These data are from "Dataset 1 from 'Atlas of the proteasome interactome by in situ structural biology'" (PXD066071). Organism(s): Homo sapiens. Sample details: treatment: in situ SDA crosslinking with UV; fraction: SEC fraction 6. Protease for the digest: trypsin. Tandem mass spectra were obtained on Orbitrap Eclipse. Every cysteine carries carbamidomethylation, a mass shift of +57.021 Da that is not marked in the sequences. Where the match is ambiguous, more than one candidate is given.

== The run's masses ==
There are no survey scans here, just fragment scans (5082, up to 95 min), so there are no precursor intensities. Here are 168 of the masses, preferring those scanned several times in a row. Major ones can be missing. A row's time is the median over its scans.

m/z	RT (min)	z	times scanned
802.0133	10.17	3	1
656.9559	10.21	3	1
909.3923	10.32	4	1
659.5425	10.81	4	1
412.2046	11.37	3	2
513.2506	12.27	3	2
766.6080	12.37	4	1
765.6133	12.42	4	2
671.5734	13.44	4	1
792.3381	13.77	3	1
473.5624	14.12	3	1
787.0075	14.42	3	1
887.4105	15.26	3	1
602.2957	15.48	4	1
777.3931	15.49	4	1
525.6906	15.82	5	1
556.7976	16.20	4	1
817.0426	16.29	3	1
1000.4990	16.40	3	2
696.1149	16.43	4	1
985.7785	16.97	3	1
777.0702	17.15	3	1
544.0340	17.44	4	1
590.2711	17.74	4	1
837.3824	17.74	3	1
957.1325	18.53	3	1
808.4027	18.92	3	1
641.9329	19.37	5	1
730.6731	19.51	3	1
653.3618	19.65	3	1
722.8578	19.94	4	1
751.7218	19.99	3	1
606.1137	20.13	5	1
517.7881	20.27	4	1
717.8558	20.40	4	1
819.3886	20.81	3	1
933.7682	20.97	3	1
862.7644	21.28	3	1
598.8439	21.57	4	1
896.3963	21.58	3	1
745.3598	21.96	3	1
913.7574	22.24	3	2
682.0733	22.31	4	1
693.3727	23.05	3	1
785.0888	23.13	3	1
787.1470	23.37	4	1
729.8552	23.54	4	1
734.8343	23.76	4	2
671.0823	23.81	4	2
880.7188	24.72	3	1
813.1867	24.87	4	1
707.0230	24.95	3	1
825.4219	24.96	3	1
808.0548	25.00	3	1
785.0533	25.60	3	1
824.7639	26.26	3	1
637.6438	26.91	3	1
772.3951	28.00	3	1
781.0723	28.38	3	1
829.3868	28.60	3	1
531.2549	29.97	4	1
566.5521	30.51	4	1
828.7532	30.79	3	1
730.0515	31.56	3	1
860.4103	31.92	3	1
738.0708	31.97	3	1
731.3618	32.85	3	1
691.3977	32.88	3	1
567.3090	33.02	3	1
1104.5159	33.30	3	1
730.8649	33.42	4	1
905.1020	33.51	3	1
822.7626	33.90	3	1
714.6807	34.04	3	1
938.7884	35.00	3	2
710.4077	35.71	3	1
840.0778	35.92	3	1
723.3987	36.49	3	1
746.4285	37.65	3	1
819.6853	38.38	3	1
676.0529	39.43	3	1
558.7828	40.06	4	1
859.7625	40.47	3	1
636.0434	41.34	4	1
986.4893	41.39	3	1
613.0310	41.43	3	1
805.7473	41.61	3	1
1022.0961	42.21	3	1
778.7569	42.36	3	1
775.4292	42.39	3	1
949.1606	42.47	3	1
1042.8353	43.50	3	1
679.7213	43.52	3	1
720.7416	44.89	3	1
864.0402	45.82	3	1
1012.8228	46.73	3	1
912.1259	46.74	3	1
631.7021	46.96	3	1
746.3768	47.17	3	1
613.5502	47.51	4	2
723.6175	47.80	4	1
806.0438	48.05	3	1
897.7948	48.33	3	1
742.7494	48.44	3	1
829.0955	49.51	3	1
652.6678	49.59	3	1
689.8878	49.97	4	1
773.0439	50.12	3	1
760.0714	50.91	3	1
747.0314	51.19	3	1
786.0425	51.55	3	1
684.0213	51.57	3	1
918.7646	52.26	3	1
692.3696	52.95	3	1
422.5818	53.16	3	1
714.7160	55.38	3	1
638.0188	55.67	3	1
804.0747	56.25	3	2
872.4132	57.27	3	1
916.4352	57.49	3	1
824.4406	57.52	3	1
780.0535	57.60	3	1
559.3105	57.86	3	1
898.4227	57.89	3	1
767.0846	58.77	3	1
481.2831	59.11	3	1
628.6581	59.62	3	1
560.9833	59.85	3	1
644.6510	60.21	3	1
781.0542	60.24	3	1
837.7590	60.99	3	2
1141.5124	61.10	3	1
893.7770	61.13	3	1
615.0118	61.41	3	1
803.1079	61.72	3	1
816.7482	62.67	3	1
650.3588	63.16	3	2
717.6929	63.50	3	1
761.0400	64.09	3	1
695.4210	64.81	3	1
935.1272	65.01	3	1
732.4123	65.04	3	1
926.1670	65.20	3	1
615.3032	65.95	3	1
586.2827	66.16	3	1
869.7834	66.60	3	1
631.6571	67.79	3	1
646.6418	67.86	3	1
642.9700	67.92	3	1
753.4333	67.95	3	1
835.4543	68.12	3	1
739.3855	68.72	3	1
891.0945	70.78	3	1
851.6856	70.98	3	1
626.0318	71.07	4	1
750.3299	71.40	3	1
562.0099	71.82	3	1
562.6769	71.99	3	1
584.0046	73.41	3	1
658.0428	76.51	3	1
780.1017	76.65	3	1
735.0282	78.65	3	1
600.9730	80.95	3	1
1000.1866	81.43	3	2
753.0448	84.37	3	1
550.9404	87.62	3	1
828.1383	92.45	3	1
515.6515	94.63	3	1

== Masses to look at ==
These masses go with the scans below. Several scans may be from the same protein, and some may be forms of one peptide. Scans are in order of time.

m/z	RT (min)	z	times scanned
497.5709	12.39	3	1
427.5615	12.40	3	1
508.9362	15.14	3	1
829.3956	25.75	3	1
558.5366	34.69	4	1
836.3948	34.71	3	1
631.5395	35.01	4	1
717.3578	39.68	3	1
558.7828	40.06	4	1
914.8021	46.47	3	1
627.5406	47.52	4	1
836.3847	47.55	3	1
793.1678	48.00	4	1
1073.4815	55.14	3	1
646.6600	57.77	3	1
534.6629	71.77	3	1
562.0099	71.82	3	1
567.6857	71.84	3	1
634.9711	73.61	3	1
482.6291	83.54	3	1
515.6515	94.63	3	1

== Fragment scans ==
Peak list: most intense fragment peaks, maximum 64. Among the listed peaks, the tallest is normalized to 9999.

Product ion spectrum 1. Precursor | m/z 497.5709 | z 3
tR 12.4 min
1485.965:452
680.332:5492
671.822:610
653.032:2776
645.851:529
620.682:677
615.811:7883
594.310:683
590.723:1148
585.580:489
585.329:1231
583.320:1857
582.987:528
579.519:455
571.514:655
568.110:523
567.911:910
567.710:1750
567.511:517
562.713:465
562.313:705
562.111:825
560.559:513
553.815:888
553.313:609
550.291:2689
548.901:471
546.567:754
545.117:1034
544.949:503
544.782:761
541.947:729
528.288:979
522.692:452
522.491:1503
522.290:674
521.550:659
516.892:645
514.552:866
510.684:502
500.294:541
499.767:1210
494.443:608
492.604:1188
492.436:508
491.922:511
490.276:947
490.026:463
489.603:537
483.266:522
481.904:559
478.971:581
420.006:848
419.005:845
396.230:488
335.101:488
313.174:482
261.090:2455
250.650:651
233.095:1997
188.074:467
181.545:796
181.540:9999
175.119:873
Possible sequences: {"MEMTFTRPANHR": "99%"}
Protein: 26S proteasome non-ATPase regulatory subunit 13 (PSMD13, Q9UNM6)
Labelled peaks:
ion	m/z
y1	175.119
a2	233.095
b2	261.090
y8²⁺	499.767
y9²⁺	550.291
y5	594.310
y10²⁺	615.811
y11-NH3²⁺	671.822
y11²⁺	680.332

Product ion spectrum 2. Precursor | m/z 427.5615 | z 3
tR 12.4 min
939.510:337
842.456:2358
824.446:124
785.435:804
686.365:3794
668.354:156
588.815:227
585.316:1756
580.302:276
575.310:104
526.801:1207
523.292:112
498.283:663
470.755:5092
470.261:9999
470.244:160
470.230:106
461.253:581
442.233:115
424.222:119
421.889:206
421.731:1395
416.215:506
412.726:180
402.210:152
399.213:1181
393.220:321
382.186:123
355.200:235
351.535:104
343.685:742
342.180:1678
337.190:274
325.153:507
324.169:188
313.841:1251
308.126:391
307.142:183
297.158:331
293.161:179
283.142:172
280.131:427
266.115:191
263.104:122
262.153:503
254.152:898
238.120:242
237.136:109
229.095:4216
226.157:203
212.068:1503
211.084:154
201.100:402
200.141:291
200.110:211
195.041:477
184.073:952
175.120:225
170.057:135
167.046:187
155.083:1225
Possible sequences: {"NNLPGVTSVHSR": "99%"}
Protein: 26S proteasome non-ATPase regulatory subunit 13 (PSMD13, Q9UNM6)
Labelled peaks:
ion	m/z
int. PG	155.083
y1	175.120
y3²⁺	200.110
a2	201.100
b2-H2O	211.084
b2-NH3	212.068
b2	229.095
int. VH	237.136
int. PGV	254.152
y2	262.153
y5²⁺	293.161
y9³⁺	313.841
b3-H2O	324.169
b3-NH3	325.153
b3	342.180
y6²⁺	343.685
y10³⁺	351.535
int. PGVT	355.200
y3-NH3	382.186
y7²⁺	393.220
y3	399.213
y8-H2O²⁺	412.726
y8²⁺	421.731
precursor-NH3³⁺	421.889
int. PGVTS	442.233
y9-H2O²⁺	461.253
y9²⁺	470.261
y4	498.283
y10²⁺	526.801
y11-NH3²⁺	575.310
y5	585.316
y6-H2O	668.354
y6	686.365
y7	785.435
y8-H2O	824.446
y8	842.456
y9	939.510

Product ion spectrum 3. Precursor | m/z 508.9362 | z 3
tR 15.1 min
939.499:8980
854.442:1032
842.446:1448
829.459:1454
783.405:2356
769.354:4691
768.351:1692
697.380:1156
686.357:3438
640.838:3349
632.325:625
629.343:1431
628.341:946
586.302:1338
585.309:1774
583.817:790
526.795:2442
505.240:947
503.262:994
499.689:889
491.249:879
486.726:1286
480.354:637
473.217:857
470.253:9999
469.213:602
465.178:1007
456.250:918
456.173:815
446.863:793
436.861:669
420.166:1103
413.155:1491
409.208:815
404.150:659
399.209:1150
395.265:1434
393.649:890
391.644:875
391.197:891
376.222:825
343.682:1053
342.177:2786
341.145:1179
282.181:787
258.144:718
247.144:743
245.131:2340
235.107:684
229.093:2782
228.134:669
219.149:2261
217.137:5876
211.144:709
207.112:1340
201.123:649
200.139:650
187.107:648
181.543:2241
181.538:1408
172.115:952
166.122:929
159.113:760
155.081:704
Relative to scan 2, this peptide measures about 244.12 Da heavier. The peaks in common include that scan's y3, y5, y6, y6²⁺, y8, y9, y9²⁺ and y10²⁺. Shifted by that mass: scan 2's b2 to 473.217 (b4 here), b3 to 586.302 (b5 here).
Possible sequences: {"MLNNLPGVTSVHSR": "99%"}
Protein: 26S proteasome non-ATPase regulatory subunit 13 (PSMD13, Q9UNM6)
Labelled peaks:
ion	m/z
int. PG	155.081
int. SV-CO	159.113
int. SV	187.107
int. LN-CO	200.139
int. VT	201.123
int. LP	211.144
a2	217.137
int. LN	228.134
int. NN	229.093
b2	245.131
int. GVT	258.144
int. LNN	342.177
y6²⁺	343.682
y3	399.209
y9²⁺	470.253
b4	473.217
precursor-NH3³⁺	503.262
y10²⁺	526.795
y11²⁺	583.817
y5	585.309
b5	586.302
b12²⁺	632.325
y12²⁺	640.838
y6	686.357
y13²⁺	697.380
y8	842.446
y9	939.499

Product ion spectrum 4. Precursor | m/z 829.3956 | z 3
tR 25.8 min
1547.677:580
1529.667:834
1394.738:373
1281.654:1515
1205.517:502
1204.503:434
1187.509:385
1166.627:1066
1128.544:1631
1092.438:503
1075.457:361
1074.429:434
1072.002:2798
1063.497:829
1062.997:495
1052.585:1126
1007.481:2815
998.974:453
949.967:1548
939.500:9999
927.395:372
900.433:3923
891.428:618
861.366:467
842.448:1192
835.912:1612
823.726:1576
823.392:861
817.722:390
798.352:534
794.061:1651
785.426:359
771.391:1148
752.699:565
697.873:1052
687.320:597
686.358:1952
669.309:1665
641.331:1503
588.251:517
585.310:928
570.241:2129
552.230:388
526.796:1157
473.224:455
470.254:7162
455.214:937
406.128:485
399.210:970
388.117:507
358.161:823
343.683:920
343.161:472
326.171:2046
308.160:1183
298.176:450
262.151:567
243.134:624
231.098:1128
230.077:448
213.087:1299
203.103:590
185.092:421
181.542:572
Relative to scan 3, the neutral mass is about 961.38 Da heavier. The peaks in common include that scan's y3, y5, y6, y6²⁺, y8, y9, y9²⁺ and y10²⁺. Shifted by that mass: scan 3's b5 to 1547.677 (b13 here).
Possible sequences: {"ETIEDVEEM(+15.99)LN(+0.98)NLPGVTSVHSR": "90%", "ETIEDVEEM(+15.99)LNN(+0.98)LPGVTSVHSR": "5%"}
The site of the modification is ambiguous.
Protein: 26S proteasome non-ATPase regulatory subunit 13 (PSMD13, Q9UNM6)
Labelled peaks, assuming the first:
ion	m/z
a2	203.103
b2-H2O	213.087
int. N(+0.98)N	230.077
b2	231.098
int. IE	243.134
y2	262.151
b3-H2O	326.171
int. LN(+0.98)N	343.161
y6²⁺	343.683
int. IED	358.161
int. EEM(+15.99)-H2O	388.117
y3	399.210
int. EEM(+15.99)	406.128
b4-H2O	455.214
y9²⁺	470.254
b4	473.224
y10²⁺	526.796
b5-H2O	570.241
y5	585.310
b5	588.251
y12²⁺	641.331
b6-H2O	669.309
y6	686.358
b6	687.320
y13²⁺	697.873
y20³⁺	752.699
y14²⁺	771.391
y7	785.426
b7-H2O	798.352
precursor-H2O³⁺	823.392
precursor-NH3³⁺	823.726
y15²⁺	835.912
y8	842.448
y16-H2O²⁺	891.428
y16²⁺	900.433
b8-H2O	927.395
y9	939.500
y17²⁺	949.967
y18-NH3²⁺	998.974
y18²⁺	1007.481
y10	1052.585
y19-H2O²⁺	1062.997
y19-NH3²⁺	1063.497
y19²⁺	1072.002
b9-H2O	1074.429
b9	1092.438
y20²⁺	1128.544
y11	1166.627
b10-H2O	1187.509
b10	1205.517
y12	1281.654
y13	1394.738
b13-H2O	1529.667
b13	1547.677

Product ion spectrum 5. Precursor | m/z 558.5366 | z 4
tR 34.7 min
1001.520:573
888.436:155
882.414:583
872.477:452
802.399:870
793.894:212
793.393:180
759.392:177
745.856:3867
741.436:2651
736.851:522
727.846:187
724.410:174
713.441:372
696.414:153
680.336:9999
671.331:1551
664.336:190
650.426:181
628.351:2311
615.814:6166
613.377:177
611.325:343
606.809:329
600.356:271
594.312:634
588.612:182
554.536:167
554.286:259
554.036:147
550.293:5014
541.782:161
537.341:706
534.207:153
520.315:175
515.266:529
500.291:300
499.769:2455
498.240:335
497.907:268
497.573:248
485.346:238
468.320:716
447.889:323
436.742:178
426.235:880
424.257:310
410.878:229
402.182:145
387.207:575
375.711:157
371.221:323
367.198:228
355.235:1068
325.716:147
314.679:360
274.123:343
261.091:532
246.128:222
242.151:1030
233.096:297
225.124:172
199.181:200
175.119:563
Against scan 1, this peptide measures about 740.43 Da heavier. The peaks in common include scan 1's y1, y5, y8²⁺, y9²⁺, y10²⁺ and y11²⁺. Shifted by that mass: that scan's b2 to 1001.520 (b8 here).
Possible sequences: {"IQLLCLMEMTFTRPANHR": "99%"}
Protein: 26S proteasome non-ATPase regulatory subunit 13 (PSMD13, Q9UNM6)
Labelled peaks:
ion	m/z
y1	175.119
b2-NH3	225.124
int. MT	233.096
b2	242.151
int. LC-CO	246.128
int. ME	261.091
int. LC	274.123
b3	355.235
y9³⁺	367.198
y6²⁺	375.711
int. LLC	387.207
y10³⁺	410.878
y7²⁺	426.235
b4	468.320
y12³⁺	497.573
y12³⁺ isotope	497.907
y12³⁺ 2nd isotope	498.240
y8²⁺	499.769
int. LLCL	500.291
int. QLLC	515.266
int. CLME	534.207
y9-NH3²⁺	541.782
y9²⁺	550.293
precursor-H2O⁴⁺	554.036
precursor-NH3⁴⁺	554.286
precursor-NH3⁴⁺ isotope	554.536
y14³⁺	588.612
y5	594.312
a5	600.356
y10-H2O²⁺	606.809
b5-NH3	611.325
y10²⁺	615.814
b5	628.351
y11-H2O²⁺	671.331
y11²⁺	680.336
a6	713.441
b6-NH3	724.410
y12-H2O²⁺	736.851
b6	741.436
y12²⁺	745.856
y13-H2O²⁺	793.393
y13-H2O²⁺ isotope	793.894
y13²⁺	802.399
b7	872.477
y14²⁺	882.414
b8	1001.520

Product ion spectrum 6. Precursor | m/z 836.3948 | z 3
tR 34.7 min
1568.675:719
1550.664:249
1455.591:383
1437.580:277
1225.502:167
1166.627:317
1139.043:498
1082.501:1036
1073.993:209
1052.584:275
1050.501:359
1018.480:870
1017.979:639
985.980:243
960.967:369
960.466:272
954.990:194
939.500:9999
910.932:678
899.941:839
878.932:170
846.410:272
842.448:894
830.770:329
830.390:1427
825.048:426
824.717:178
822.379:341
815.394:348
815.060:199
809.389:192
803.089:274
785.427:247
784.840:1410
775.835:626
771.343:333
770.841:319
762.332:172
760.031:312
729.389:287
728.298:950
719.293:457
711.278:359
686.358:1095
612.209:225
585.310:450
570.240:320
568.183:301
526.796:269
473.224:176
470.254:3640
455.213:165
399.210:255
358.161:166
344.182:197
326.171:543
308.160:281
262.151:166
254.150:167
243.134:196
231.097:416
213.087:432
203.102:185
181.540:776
Compared with scan 4, the neutral mass is about 21.00 Da heavier. Recurring here: scan 4's y6, y7, y8, y9, y9²⁺, y10, y10²⁺ and y11. Shifted by that mass, divided by the ion's charge: that scan's b13 to 1568.675, y15²⁺ to 846.410, y16²⁺ to 910.932, y17²⁺ to 960.466, y18²⁺ to 1017.979.
Possible sequences: {"ETIEDVEEM(+15.99)LNNLPGVTSVHSR, carrying a sodium ion in place of a proton (+21.982 Da) at an undetermined site": "90%"}
Protein: 26S proteasome non-ATPase regulatory subunit 13 (PSMD13, Q9UNM6)
Labelled peaks:
ion	m/z
a2	203.102
b2-H2O	213.087
b2	231.097
int. IE	243.134
int. PGV	254.150
y2	262.151
b3-H2O	326.171
b3	344.182
int. IED	358.161
y3	399.210
b4-H2O	455.213
y9²⁺	470.254
b4	473.224
y10²⁺	526.796
b5-H2O	570.240
y5	585.310
y6	686.358
y7	785.427
precursor-CH4SO³⁺	815.060
precursor-CH4SO³⁺ isotope	815.394
precursor-H2O³⁺	830.390
y8	842.448
y15²⁺	846.410
y16-CH4SO²⁺	878.932
y16²⁺	910.932
y9	939.500
y17²⁺	960.466
y17²⁺ isotope	960.967
y18-CH4SO²⁺	985.980
y18²⁺	1017.979
y18²⁺ isotope	1018.480
y19-CH4SO²⁺	1050.501
y10	1052.584
y19-NH3²⁺	1073.993
y19²⁺	1082.501
y20²⁺	1139.043
y11	1166.627
b12-H2O	1437.580
b12	1455.591
b13-H2O	1550.664
b13	1568.675

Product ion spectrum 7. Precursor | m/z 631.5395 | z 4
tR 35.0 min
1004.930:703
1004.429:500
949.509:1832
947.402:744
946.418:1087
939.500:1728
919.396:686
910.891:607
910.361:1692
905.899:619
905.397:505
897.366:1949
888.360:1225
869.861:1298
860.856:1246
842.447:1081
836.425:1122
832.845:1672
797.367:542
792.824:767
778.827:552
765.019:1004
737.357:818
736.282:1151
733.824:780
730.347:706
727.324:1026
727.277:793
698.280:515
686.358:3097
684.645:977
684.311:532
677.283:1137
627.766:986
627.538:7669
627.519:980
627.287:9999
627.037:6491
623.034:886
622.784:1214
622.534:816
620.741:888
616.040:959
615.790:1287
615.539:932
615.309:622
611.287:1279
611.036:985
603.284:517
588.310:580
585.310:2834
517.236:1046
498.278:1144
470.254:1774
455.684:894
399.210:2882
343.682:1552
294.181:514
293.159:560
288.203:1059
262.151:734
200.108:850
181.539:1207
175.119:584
Possible sequences: {"ETIEDVEEM(+15.99)LNNLPGVTSVHSR and a calcium ion in place of two protons (+37.947 Da), position not fixed by the fragments": "40%", "another sequence or form": "60%"}
Protein: 26S proteasome non-ATPase regulatory subunit 13 (PSMD13, Q9UNM6), if the peptide is right
Labelled peaks:
ion	m/z
y1	175.119
y3²⁺	200.108
y2	262.151
y5²⁺	293.159
y6²⁺	343.682
y3	399.210
y9²⁺	470.254
y4	498.278
y5	585.310
precursor-CH4SO⁴⁺	615.539
precursor-CH4SO⁴⁺ isotope	615.790
precursor-CH4SO⁴⁺ 2nd isotope	616.040
precursor-H2O⁴⁺	627.037
precursor-NH3⁴⁺	627.287
precursor-NH3⁴⁺ isotope	627.538
y6	686.358
y19³⁺	727.324
y20³⁺	765.019
y8	842.447
y9	939.500

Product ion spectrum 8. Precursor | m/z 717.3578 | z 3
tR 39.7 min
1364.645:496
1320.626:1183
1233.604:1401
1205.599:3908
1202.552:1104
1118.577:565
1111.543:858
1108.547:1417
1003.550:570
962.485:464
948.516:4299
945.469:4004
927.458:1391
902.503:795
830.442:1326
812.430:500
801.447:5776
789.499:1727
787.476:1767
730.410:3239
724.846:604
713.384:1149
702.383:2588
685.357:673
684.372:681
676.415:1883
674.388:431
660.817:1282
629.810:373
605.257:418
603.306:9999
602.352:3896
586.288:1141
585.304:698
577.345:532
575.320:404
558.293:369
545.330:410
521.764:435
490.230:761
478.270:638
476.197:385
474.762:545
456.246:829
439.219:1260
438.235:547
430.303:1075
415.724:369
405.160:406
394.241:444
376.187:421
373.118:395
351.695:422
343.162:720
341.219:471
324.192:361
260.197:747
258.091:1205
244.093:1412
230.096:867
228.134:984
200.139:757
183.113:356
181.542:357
Possible sequences: {"QVLDFVQDPCFAQGDGLIK": "99%"}
Protein: 26S proteasome non-ATPase regulatory subunit 13 (PSMD13, Q9UNM6)
Labelled peaks:
ion	m/z
a2	200.139
b2	228.134
int. PC-CO	230.096
int. QD	244.093
int. PC	258.091
y2	260.197
b3-NH3	324.192
b3	341.219
int. VQD	343.162
int. DPC	373.118
int. LDF	376.187
int. PCF	405.160
y4	430.303
b4-H2O	438.235
b4-NH3	439.219
b4	456.246
y9²⁺	474.762
int. PCFA	476.197
int. DFVQ	490.230
y5	545.330
b5-H2O	585.304
b5-NH3	586.288
y6	602.352
y12²⁺	660.817
a6	674.388
b6-H2O	684.372
b6-NH3	685.357
b6	702.383
y7-NH3	713.384
y13²⁺	724.846
y7	730.410
y8	801.447
b7-H2O	812.430
b7	830.442
b8-H2O	927.458
b8	945.469
y9	948.516
y10	1108.547
b10	1202.552
y11	1205.599
y12	1320.626

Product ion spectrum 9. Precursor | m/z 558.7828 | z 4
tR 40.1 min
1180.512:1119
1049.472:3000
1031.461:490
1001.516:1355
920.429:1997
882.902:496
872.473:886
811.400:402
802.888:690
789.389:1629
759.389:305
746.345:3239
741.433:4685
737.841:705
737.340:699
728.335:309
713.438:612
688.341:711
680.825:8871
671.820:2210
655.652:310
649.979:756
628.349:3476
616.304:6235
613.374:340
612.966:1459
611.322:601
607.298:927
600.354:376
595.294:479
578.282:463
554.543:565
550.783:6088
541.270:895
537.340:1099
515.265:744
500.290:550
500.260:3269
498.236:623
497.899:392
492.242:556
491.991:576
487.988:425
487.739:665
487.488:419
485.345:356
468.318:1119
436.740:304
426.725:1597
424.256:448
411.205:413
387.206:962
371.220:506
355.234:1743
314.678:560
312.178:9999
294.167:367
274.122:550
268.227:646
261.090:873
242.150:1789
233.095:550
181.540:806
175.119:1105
Against scan 5, this peptide measures about 0.98 Da heavier. Recurring here: that scan's b2, b3, b4, b5, b6, b7, b8 and y1. Shifted by that mass, divided by the ion's charge: that scan's y5 to 595.294, y7²⁺ to 426.725, y8²⁺ to 500.260, y9²⁺ to 550.783, y10²⁺ to 616.304.
Possible sequences: {"IQLLCLMEMTFTRPAN(+0.98)HR": "98%"}
Protein: 26S proteasome non-ATPase regulatory subunit 13 (PSMD13, Q9UNM6)
Labelled peaks:
ion	m/z
y1	175.119
int. MT	233.095
b2	242.150
int. ME	261.090
int. LC	274.122
y2-H2O	294.167
y2	312.178
b3	355.234
int. LLC	387.206
y10³⁺	411.205
y7²⁺	426.725
b4	468.318
y12³⁺	497.899
y12³⁺ isotope	498.236
y8²⁺	500.260
int. LLCL	500.290
int. QLLC	515.265
y9²⁺	550.783
y5	595.294
a5	600.354
y10-H2O²⁺	607.298
b5-NH3	611.322
y10²⁺	616.304
b5	628.349
y11-H2O²⁺	671.820
y11²⁺	680.825
a6	713.438
y12-H2O²⁺	737.340
y12-H2O²⁺ isotope	737.841
b6	741.433
y12²⁺	746.345
y13²⁺	802.888
b7	872.473
y14²⁺	882.902
b8	1001.516

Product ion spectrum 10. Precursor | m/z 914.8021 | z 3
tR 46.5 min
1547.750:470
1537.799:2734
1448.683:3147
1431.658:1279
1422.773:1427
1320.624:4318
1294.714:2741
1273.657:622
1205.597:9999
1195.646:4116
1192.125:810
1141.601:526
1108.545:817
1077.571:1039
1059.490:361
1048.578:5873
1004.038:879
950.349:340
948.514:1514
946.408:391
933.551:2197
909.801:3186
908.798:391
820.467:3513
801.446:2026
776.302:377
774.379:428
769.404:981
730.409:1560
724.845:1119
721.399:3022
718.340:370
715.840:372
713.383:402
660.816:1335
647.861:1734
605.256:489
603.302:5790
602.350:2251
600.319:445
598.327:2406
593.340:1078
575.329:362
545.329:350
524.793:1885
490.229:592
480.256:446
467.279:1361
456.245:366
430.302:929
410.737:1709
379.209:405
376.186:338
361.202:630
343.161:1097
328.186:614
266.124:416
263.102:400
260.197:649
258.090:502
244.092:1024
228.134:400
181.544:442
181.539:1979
Against scan 8, this peptide measures about 592.33 Da heavier. The peaks in common include that scan's y7, y8, y9, y10, y11, y12, y12²⁺ and y13²⁺. Shifted by that mass: scan 8's b2 to 820.467 (b7 here), b3 to 933.551 (b8 here), b4 to 1048.578 (b9 here), b6 to 1294.714 (b11 here), b7 to 1422.773 (b12 here).
Possible sequences: {"HQLTLQVLDFVQDPCFAQGDGLIK": "99%"}
Protein: 26S proteasome non-ATPase regulatory subunit 13 (PSMD13, Q9UNM6)
Labelled peaks:
ion	m/z
int. QV	228.134
int. QD	244.092
int. PC	258.090
y2	260.197
int. DF	263.102
b2	266.124
int. VLD	328.186
int. VQD	343.161
b6²⁺	361.202
int. LDF	376.186
b3	379.209
b7²⁺	410.737
y4	430.302
int. QVLD	456.245
b8²⁺	467.279
b4	480.256
int. DFVQ	490.229
b9²⁺	524.793
y5	545.329
b5-H2O	575.329
b5	593.340
b10²⁺	598.327
y6	602.350
y11²⁺	603.302
b11²⁺	647.861
y12²⁺	660.816
y7-NH3	713.383
y13-H2O²⁺	715.840
b6	721.399
y13²⁺	724.845
y7	730.409
b13²⁺	769.404
y14²⁺	774.379
y8	801.446
b7	820.467
precursor-H2O³⁺	908.798
b8	933.551
y9	948.514
b9	1048.578
y10	1108.545
b10	1195.646
y11	1205.597
b11	1294.714
y12	1320.624
b12	1422.773
y13-NH3	1431.658
y13	1448.683
b13	1537.799
y14	1547.750

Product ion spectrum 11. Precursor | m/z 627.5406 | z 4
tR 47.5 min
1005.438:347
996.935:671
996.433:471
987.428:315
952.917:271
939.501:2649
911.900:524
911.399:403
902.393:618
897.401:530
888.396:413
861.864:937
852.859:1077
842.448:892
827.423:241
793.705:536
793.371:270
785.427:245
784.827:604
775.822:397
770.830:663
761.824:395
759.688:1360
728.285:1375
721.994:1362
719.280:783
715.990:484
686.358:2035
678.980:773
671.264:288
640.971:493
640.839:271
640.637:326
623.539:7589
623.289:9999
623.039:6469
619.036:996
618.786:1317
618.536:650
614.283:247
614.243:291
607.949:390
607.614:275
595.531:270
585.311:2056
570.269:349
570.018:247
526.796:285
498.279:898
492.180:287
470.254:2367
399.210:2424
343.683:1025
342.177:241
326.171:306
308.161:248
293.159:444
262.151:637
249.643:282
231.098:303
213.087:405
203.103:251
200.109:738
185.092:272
Possible sequences: unassigned

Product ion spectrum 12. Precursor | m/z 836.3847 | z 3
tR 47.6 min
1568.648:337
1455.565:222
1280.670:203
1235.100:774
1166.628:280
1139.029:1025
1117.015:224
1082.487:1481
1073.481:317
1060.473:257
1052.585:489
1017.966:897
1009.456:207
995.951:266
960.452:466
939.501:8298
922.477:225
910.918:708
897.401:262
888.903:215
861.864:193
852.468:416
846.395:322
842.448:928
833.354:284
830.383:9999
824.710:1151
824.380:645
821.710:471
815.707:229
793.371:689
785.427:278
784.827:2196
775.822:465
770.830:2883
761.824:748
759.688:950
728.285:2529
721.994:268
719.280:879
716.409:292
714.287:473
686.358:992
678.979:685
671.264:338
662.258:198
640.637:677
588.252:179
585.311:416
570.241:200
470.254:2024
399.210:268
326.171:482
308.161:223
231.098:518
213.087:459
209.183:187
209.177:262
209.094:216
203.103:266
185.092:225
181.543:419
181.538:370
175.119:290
Compared with scan 3, this peptide measures about 982.35 Da heavier. Recurring here: scan 3's y3, y5, y6, y8, y9 and y9²⁺. Moved by the same mass, divided by the ion's charge: scan 3's b4 to 1455.565 (b12 here), b5 to 1568.648 (b13 here), y10²⁺ to 1017.966 (y18²⁺ here).
Possible sequences: {"ETIEDVEEMLNNLPGVTSVHSR plus a calcium ion in place of two protons (+37.947 Da), site not determined": "90%"}
Protein: 26S proteasome non-ATPase regulatory subunit 13 (PSMD13, Q9UNM6)
Labelled peaks:
ion	m/z
y1	175.119
a2	203.103
b2-H2O	213.087
b2	231.098
b3-H2O	326.171
y3	399.210
y9²⁺	470.254
b5-H2O	570.241
y5	585.311
b5	588.252
y6	686.358
y19³⁺	721.994
y20³⁺	759.688
y7	785.427
y21³⁺	793.371
precursor-H2O³⁺	830.383
y8	842.448
y15²⁺	846.395
y16²⁺	910.918
y9-NH3	922.477
y9	939.501
y17²⁺	960.452
y18-NH3²⁺	1009.456
y18²⁺	1017.966
y10	1052.585
y19-H2O²⁺	1073.481
y19²⁺	1082.487
y20²⁺	1139.029
y11	1166.628
y12	1280.670
b12	1455.565
b13	1568.648

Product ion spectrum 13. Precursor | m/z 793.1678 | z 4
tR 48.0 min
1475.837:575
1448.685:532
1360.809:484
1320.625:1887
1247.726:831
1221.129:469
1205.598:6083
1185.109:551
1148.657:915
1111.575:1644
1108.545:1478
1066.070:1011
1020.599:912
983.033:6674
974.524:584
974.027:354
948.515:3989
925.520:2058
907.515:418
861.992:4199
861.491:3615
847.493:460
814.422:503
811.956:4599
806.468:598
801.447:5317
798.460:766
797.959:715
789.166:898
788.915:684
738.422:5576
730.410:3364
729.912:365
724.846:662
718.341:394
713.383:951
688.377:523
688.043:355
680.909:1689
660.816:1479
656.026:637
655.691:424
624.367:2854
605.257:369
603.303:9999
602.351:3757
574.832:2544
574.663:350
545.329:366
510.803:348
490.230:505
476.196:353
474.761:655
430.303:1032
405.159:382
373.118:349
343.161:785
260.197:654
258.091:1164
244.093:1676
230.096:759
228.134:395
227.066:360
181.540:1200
Relative to scan 10, the neutral mass is about 427.26 Da heavier. The peaks in common include that scan's y9, y10, y11, y11²⁺, y12, y12²⁺, y13 and y13²⁺. Shifted by that mass, divided by the ion's charge: that scan's b3 to 806.468 (b6 here), b4 to 907.515 (b7 here), b5 to 1020.599 (b8 here), b6 to 1148.657 (b9 here), b6²⁺ to 574.832 (b9²⁺ here).
Possible sequences: {"KLWHQLTLQVLDFVQDPCFAQGDGLIK": "99%"}
Protein: 26S proteasome non-ATPase regulatory subunit 13 (PSMD13, Q9UNM6)
Labelled peaks:
ion	m/z
int. QV	228.134
int. PC-CO	230.096
int. QD	244.093
int. PC	258.091
y2	260.197
int. VQD	343.161
int. DPC	373.118
int. PCF	405.159
y4	430.303
y9²⁺	474.761
int. PCFA	476.196
int. DFVQ	490.230
b8²⁺	510.803
y5	545.329
b14³⁺	574.663
b9²⁺	574.832
y6	602.351
y11²⁺	603.303
b10²⁺	624.367
b16³⁺	655.691
b16³⁺ isotope	656.026
y12²⁺	660.816
b11²⁺	680.909
b17³⁺	688.043
b17³⁺ isotope	688.377
y7-NH3	713.383
y13²⁺	724.846
b12-NH3²⁺	729.912
y7	730.410
b12²⁺	738.422
precursor-NH3⁴⁺	788.915
precursor-NH3⁴⁺ isotope	789.166
y8	801.447
b6	806.468
b13²⁺	811.956
b14²⁺	861.491
b14²⁺ isotope	861.992
b7	907.515
b15²⁺	925.520
y9	948.515
b16-H2O²⁺	974.027
b16-NH3²⁺	974.524
b16²⁺	983.033
b8	1020.599
y10	1108.545
b18²⁺	1111.575
b9	1148.657
b19²⁺	1185.109
y11	1205.598
b10	1247.726
y12	1320.625
b11	1360.809
y13	1448.685
b12	1475.837

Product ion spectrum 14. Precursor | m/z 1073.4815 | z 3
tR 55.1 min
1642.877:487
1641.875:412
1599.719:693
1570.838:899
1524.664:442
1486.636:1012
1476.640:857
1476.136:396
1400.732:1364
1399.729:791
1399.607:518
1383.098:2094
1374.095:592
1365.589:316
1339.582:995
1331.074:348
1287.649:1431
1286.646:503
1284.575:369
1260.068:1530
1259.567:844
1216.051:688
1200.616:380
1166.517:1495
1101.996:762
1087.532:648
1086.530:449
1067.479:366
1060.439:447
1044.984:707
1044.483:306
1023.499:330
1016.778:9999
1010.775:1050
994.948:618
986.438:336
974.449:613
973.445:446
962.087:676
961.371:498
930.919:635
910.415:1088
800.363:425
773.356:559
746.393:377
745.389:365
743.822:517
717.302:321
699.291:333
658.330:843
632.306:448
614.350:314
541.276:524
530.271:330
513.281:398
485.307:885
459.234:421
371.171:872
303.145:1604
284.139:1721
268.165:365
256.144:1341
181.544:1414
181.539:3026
Possible sequences: {"GLPWSCSVEDVQNFLSDCTIHDGAAGVHF": "99%"}
Protein: Heterogeneous nuclear ribonucleoprotein F (HNRNPF, P52597)
Labelled peaks:
ion	m/z
b3	268.165
y2	303.145
int. PWS	371.171
y4	459.234
a5	513.281
y5	530.271
b5	541.276
y7	658.330
int. PWSCSV	717.302
y14²⁺	743.822
y8	773.356
y15²⁺	800.363
y9	910.415
y17²⁺	930.919
y18-NH3²⁺	986.438
y18²⁺	994.948
y27³⁺	1016.778
y10	1023.499
y19²⁺	1044.483
y19²⁺ isotope	1044.984
precursor-H2O³⁺	1067.479
y20²⁺	1101.996
y21²⁺	1166.517
y22²⁺	1216.051
y23²⁺	1259.567
y23²⁺ isotope	1260.068
y12	1284.575
y24-NH3²⁺	1331.074
y24²⁺	1339.582
y25-H2O²⁺	1374.095
y25²⁺	1383.098
y13	1399.607
y26²⁺	1476.136
y26²⁺ isotope	1476.640
y14	1486.636
y27²⁺	1524.664
y15	1599.719

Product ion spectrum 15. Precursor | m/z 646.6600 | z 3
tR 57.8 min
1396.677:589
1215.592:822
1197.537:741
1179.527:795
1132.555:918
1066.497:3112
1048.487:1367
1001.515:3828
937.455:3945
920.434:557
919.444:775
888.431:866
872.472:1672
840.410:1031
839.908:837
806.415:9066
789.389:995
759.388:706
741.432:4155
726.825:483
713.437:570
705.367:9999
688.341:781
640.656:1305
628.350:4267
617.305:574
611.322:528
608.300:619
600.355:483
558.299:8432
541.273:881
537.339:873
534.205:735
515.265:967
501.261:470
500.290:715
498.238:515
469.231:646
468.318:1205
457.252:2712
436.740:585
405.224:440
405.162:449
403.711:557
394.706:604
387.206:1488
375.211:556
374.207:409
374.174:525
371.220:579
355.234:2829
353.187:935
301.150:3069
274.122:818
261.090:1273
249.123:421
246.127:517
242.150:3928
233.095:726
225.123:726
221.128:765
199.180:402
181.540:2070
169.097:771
Compared with scan 5, the neutral mass is about 293.16 Da lighter. The peaks in common include scan 5's b2, b3, b4, b5, b6, b7 and b8. Moved by the same mass, divided by the ion's charge: that scan's y5 to 301.150 (y3 here), y8²⁺ to 353.187 (y6²⁺ here), y9²⁺ to 403.711 (y7²⁺ here), y10²⁺ to 469.231 (y8²⁺ here).
Possible sequences: {"IQLLCLMEMTFTRPAN": "99%"}
Protein: 26S proteasome non-ATPase regulatory subunit 13 (PSMD13, Q9UNM6)
Labelled peaks:
ion	m/z
int. PA	169.097
int. TF-CO	221.128
b2-NH3	225.123
int. MT	233.095
b2	242.150
int. LC-CO	246.127
int. TF	249.123
int. ME	261.090
int. LC	274.122
y3	301.150
y6²⁺	353.187
b3	355.234
int. LME	374.174
int. LLC	387.206
y7-H2O²⁺	394.706
y7²⁺	403.711
int. CLM	405.162
int. FTR	405.224
y4	457.252
b4	468.318
y8²⁺	469.231
int. LLCL	500.290
int. QLLC	515.265
int. CLME	534.205
y5-NH3	541.273
y5	558.299
a5	600.355
b5-NH3	611.322
b5	628.350
precursor-H2O³⁺	640.656
y6-NH3	688.341
y6	705.367
a6	713.437
y12-H2O²⁺	726.825
b6	741.432
y7-NH3	789.389
y7	806.415
y14-H2O²⁺	839.908
y14-H2O²⁺ isotope	840.410
b7	872.472
y8-H2O	919.444
y8-NH3	920.434
y8	937.455
b8	1001.515
y9-H2O	1048.487
y9	1066.497
b9	1132.555
y10-H2O	1179.527
y10	1197.537
b10-H2O	1215.592

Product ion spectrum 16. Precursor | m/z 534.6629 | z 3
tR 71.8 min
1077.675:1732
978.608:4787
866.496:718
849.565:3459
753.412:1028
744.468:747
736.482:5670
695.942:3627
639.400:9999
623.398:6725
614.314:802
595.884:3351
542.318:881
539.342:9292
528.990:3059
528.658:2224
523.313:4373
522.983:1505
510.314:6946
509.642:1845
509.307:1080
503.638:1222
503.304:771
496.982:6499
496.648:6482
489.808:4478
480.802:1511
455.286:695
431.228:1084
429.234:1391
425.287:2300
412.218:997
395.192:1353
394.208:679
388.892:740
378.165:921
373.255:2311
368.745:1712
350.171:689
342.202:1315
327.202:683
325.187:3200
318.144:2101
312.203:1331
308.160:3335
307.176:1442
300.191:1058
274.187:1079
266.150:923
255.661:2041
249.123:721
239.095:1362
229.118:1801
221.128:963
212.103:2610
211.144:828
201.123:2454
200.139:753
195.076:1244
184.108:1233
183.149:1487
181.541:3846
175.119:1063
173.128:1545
Possible sequences: {"NPLSLVEIILHVVR": "99%"}
Protein: 26S proteasome non-ATPase regulatory subunit 13 (PSMD13, Q9UNM6)
Labelled peaks:
ion	m/z
int. LS-CO	173.128
y1	175.119
int. PL-CO	183.149
a2	184.108
b2-NH3	195.076
int. LS	201.123
int. PL	211.144
b2	212.103
int. VE	229.118
y4²⁺	255.661
y2	274.187
int. SLV	300.191
b3-H2O	307.176
b3-NH3	308.160
y5²⁺	312.203
b3	325.187
int. LVE	342.202
y6²⁺	368.745
y3	373.255
b4-H2O	394.208
b4-NH3	395.192
b4	412.218
y7²⁺	425.287
int. SLVE	429.234
int. LVEI	455.286
y8-H2O²⁺	480.802
y8²⁺	489.808
y13³⁺	496.648
y13³⁺ isotope	496.982
y4	510.314
precursor-H2O³⁺	528.658
precursor-NH3³⁺	528.990
y9²⁺	539.342
y10²⁺	595.884
y5	623.398
y11²⁺	639.400
y12²⁺	695.942
y6	736.482
y13²⁺	744.468
b7	753.412
y7	849.565
b8	866.496
y8	978.608
y9	1077.675

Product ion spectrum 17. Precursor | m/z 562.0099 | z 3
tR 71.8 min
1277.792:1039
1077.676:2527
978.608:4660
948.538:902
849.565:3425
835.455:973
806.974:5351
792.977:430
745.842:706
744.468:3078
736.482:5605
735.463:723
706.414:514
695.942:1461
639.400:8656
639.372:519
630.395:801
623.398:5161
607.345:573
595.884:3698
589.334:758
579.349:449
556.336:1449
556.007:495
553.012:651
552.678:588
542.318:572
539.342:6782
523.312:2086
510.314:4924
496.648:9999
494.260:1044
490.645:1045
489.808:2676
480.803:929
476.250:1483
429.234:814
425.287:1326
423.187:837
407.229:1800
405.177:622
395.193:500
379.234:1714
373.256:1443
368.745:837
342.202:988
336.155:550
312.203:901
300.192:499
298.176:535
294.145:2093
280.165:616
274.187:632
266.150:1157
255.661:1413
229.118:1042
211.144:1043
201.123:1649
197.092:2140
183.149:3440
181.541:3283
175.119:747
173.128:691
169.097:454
Relative to scan 16, the neutral mass is about 82.04 Da heavier. Shared peaks include that scan's y8²⁺, y9, y9²⁺, y10²⁺, y11²⁺, y12²⁺, y13²⁺ and y13³⁺. Shifted by that mass: that scan's b2 to 294.145 (b3 here), b3 to 407.229 (b4 here), b4 to 494.260 (b5 here), b7 to 835.455 (b8 here), b8 to 948.538 (b9 here).
Possible sequences: {"VN(-17.03)PLSLVEIILHVVR": "75%", "another sequence or form": "25%"}
Protein: 26S proteasome non-ATPase regulatory subunit 13 (PSMD13, Q9UNM6), if the peptide is right
Labelled peaks:
ion	m/z
a2	169.097
int. LS-CO	173.128
y1	175.119
int. PL-CO	183.149
b2	197.092
int. LS	201.123
int. PL	211.144
int. VE	229.118
y4²⁺	255.661
a3	266.150
y2	274.187
int. PLS-H2O	280.165
b3	294.145
int. PLS	298.176
int. SLV	300.192
y5²⁺	312.203
int. LVE	342.202
y6²⁺	368.745
y3	373.256
a4	379.234
int. N(-17.03)PLS	395.193
b4	407.229
y7²⁺	425.287
int. SLVE	429.234
b5-H2O	476.250
y8-H2O²⁺	480.803
y8²⁺	489.808
b5	494.260
y13³⁺	496.648
y4	510.314
y9²⁺	539.342
precursor-H2O³⁺	556.007
precursor-NH3³⁺	556.336
a6	579.349
b6-H2O	589.334
y10²⁺	595.884
b6	607.345
y5	623.398
y11-H2O²⁺	630.395
int. PLSLVE	639.372
y11²⁺	639.400
y12²⁺	695.942
b7	706.414
y13-H2O²⁺	735.463
y6	736.482
y13²⁺	744.468
y14²⁺	792.977
b8	835.455
y7	849.565
b9	948.538
y8	978.608
y9	1077.676
y11	1277.792

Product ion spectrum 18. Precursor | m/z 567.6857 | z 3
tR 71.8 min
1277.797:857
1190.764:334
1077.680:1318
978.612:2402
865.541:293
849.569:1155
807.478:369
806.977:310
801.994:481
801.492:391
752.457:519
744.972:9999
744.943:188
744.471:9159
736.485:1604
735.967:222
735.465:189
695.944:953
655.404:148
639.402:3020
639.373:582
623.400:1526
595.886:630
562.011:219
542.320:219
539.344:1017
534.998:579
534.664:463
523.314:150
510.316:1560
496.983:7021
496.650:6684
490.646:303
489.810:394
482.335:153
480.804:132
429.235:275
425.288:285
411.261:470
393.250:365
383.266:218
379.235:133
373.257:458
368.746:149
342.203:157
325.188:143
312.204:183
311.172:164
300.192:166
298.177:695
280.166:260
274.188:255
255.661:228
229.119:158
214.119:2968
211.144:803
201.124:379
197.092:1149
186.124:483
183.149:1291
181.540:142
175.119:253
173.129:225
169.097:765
Against scan 16, the neutral mass is about 99.07 Da heavier. Recurring here: that scan's y8²⁺, y9, y9²⁺, y10²⁺, y11²⁺, y12²⁺, y13²⁺ and y13³⁺. Shifted by that mass: that scan's b2 to 311.172 (b3 here).
Possible sequences: {"VNPLSLVEIILHVVR": "99%"}
Protein: 26S proteasome non-ATPase regulatory subunit 13 (PSMD13, Q9UNM6)
Labelled peaks:
ion	m/z
int. LS-CO	173.129
y1	175.119
int. PL-CO	183.149
a2	186.124
b2-NH3	197.092
int. LS	201.124
int. PL	211.144
b2	214.119
int. VE	229.119
y4²⁺	255.661
y2	274.188
int. PLS-H2O	280.166
int. PLS	298.177
int. SLV	300.192
b3	311.172
y5²⁺	312.204
int. NPL	325.188
int. LVE	342.203
y6²⁺	368.746
y3	373.257
int. PLSL	411.261
y7²⁺	425.288
int. SLVE	429.235
y8-H2O²⁺	480.804
y8²⁺	489.810
y13³⁺	496.650
y13³⁺ isotope	496.983
y4	510.316
y14³⁺	534.664
y14³⁺ isotope	534.998
y9²⁺	539.344
precursor-NH3³⁺	562.011
y10²⁺	595.886
y5	623.400
int. PLSLVE	639.373
y11²⁺	639.402
y12²⁺	695.944
y13-H2O²⁺	735.465
y13-H2O²⁺ isotope	735.967
y6	736.485
y13²⁺	744.471
y13²⁺ isotope	744.972
y14²⁺	801.492
y14²⁺ isotope	801.994
y7	849.569
y8	978.612
y9	1077.680
y10	1190.764
y11	1277.797

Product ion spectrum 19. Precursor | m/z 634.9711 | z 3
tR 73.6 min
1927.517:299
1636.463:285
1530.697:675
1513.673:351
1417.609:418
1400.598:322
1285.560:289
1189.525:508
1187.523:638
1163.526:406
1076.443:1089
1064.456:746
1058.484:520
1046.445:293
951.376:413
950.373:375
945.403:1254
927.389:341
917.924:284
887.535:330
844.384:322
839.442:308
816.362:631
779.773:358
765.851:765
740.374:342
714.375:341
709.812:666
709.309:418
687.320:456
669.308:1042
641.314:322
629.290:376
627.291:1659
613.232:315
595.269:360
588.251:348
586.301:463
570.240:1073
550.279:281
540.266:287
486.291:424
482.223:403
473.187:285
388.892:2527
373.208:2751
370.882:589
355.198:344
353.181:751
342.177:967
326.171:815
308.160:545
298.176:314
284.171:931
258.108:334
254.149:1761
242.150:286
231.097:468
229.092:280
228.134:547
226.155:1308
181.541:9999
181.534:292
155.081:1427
Against scan 4, the neutral mass is about 583.27 Da lighter. Shared peaks include that scan's b2, b5 and b6.
Possible sequences: {"ETIEDVEEMLNNLPGVT": "99%"}
Protein: 26S proteasome non-ATPase regulatory subunit 13 (PSMD13, Q9UNM6)
Labelled peaks:
ion	m/z
b2	231.097
int. PGV	254.149
b3-H2O	326.171
int. LNN	342.177
y4-H2O	355.198
y4	373.208
int. EDVE	473.187
y5	486.291
b5-H2O	570.240
b5	588.251
precursor-NH3³⁺	629.290
b6-H2O	669.308
b6	687.320
y7	714.375
b7	816.362
b8-H2O	927.389
b8	945.403
b9	1076.443
b10	1189.525
b11-H2O	1285.560
b12-NH3	1400.598
b12	1417.609
b13-NH3	1513.673
b13	1530.697

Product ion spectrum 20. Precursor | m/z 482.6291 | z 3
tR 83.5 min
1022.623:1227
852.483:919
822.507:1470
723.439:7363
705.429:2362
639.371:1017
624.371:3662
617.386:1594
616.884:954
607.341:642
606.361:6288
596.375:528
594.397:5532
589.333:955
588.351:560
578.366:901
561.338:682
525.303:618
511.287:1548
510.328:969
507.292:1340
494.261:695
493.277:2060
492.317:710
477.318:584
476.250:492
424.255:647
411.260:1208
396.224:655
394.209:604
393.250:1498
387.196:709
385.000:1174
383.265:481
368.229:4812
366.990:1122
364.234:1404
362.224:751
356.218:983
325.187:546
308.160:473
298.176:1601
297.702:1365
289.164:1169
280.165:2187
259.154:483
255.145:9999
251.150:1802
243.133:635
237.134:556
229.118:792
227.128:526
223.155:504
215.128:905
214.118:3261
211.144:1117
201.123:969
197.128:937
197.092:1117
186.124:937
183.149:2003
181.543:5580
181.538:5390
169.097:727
Against scan 18, this peptide measures about 255.17 Da lighter. The peaks in common include scan 18's b2. Shifted by that mass, divided by the ion's charge: scan 18's y4 to 255.145 (y2 here), y5 to 368.229 (y3 here), y7 to 594.397 (y5 here), y7²⁺ to 297.702 (y5²⁺ here), y8²⁺ to 362.224 (y6²⁺ here).
Possible sequences: {"VNPLSLVEIILHV": "99%"}
Protein: 26S proteasome non-ATPase regulatory subunit 13 (PSMD13, Q9UNM6)
Labelled peaks:
ion	m/z
int. PL-CO	183.149
a2	186.124
b2-NH3	197.092
int. LS	201.123
int. PL	211.144
b2	214.118
int. LH-CO	223.155
int. VE	229.118
y2-H2O	237.134
int. EI	243.133
int. LH	251.150
y2	255.145
int. PLS-H2O	280.165
y5²⁺	297.702
int. PLS	298.176
int. NPL	325.187
int. EII	356.218
y6²⁺	362.224
int. ILH	364.234
y3	368.229
int. PLSL	411.260
b4	424.255
int. IILH	477.318
b5-H2O	493.277
b5-NH3	494.261
int. PLSLV	510.328
b5	511.287
y5	594.397
a6	596.375
b6-H2O	606.361
b6-NH3	607.341
y11²⁺	616.884
b6	624.371
int. PLSLVE	639.371
b7-H2O	705.429
b7	723.439
y7	822.507
b8	852.483
y9	1022.623

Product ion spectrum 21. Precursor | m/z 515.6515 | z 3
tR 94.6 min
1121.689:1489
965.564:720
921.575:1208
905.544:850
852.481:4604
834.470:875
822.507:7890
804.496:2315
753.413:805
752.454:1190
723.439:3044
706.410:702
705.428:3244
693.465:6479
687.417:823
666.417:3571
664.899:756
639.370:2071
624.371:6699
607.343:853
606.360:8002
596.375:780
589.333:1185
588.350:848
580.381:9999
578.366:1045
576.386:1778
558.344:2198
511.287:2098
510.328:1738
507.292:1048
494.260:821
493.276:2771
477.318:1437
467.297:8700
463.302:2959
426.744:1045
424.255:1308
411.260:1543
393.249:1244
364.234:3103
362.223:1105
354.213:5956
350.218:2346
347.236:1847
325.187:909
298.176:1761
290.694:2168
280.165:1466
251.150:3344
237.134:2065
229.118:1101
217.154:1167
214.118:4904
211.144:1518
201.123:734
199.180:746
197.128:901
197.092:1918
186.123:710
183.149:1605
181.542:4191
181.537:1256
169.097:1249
Against scan 20, the neutral mass is about 99.07 Da heavier. Recurring here: that scan's b2, b4, b5, b6, b7 and b8. Shifted by that mass, divided by the ion's charge: scan 20's y2 to 354.213 (y3 here), y3 to 467.297 (y4 here), y5 to 693.465 (y6 here), y5²⁺ to 347.236 (y6²⁺ here), y7 to 921.575 (y8 here).
Possible sequences: {"VNPLSLVEIILHVV": "99%"}
Protein: 26S proteasome non-ATPase regulatory subunit 13 (PSMD13, Q9UNM6)
Labelled peaks:
ion	m/z
int. PL-CO	183.149
a2	186.123
b2-NH3	197.092
int. LS	201.123
int. PL	211.144
b2	214.118
y2	217.154
int. VE	229.118
int. HV	237.134
int. LH	251.150
int. PLS-H2O	280.165
y5²⁺	290.694
int. PLS	298.176
int. NPL	325.187
y6²⁺	347.236
int. LHV	350.218
y3	354.213
int. ILH	364.234
int. PLSL	411.260
b4	424.255
int. ILHV	463.302
y4	467.297
int. IILH	477.318
b5-H2O	493.276
b5-NH3	494.260
int. PLSLV	510.328
b5	511.287
y5	580.381
a6	596.375
b6-H2O	606.360
b6-NH3	607.343
b6	624.371
int. PLSLVE	639.370
b12²⁺	664.899
y12²⁺	666.417
y6	693.465
b7-H2O	705.428
b7-NH3	706.410
b7	723.439
y7-H2O	804.496
y7	822.507
b8-H2O	834.470
b8	852.481
y8	921.575
b9	965.564
y10	1121.689

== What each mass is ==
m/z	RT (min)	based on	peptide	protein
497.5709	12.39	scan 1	MEMTFTRPANHR	PSMD13
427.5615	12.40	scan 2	NNLPGVTSVHSR	PSMD13
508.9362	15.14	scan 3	MLNNLPGVTSVHSR	PSMD13
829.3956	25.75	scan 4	ETIEDVEEM(+15.99)LN(+0.98)NLPGVTSVHSR (site uncertain)	PSMD13
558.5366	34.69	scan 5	IQLLCLMEMTFTRPANHR	PSMD13
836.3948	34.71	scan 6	ETIEDVEEM(+15.99)LNNLPGVTSVHSR plus a sodium ion in place of a proton (+21.982 Da), site not determined	PSMD13
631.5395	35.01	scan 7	ETIEDVEEM(+15.99)LNNLPGVTSVHSR and a calcium ion in place of two protons (+37.947 Da), position not fixed by the fragments (only a guess)	PSMD13, if the peptide is right
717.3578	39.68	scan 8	QVLDFVQDPCFAQGDGLIK	PSMD13
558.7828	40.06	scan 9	IQLLCLMEMTFTRPAN(+0.98)HR	PSMD13
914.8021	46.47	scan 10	HQLTLQVLDFVQDPCFAQGDGLIK	PSMD13
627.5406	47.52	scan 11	no label	-
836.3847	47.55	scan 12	ETIEDVEEMLNNLPGVTSVHSR, carrying a calcium ion in place of two protons (+37.947 Da) at an undetermined site	PSMD13
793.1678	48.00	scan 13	KLWHQLTLQVLDFVQDPCFAQGDGLIK	PSMD13
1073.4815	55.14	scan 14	GLPWSCSVEDVQNFLSDCTIHDGAAGVHF	HNRNPF
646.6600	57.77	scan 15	IQLLCLMEMTFTRPAN	PSMD13
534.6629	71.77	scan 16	NPLSLVEIILHVVR	PSMD13
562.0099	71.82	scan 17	VN(-17.03)PLSLVEIILHVVR (uncertain)	PSMD13, if the peptide is right
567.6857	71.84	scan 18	VNPLSLVEIILHVVR	PSMD13
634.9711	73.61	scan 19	ETIEDVEEMLNNLPGVT	PSMD13
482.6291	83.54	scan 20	VNPLSLVEIILHV	PSMD13
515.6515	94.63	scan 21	VNPLSLVEIILHVV	PSMD13

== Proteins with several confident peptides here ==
- Scans 1, 2, 3, 4, 5, 6, 8, 9, 10, 12, 13, 15, 16, 18, 19, 20 and 21: 14 peptides of 26S proteasome non-ATPase regulatory subunit 13 (PSMD13, Q9UNM6). These scans cover residues 32-58, 71-85, 133-154 and 272-289 of its 376 residues. Scans 7 and 17 may belong here too.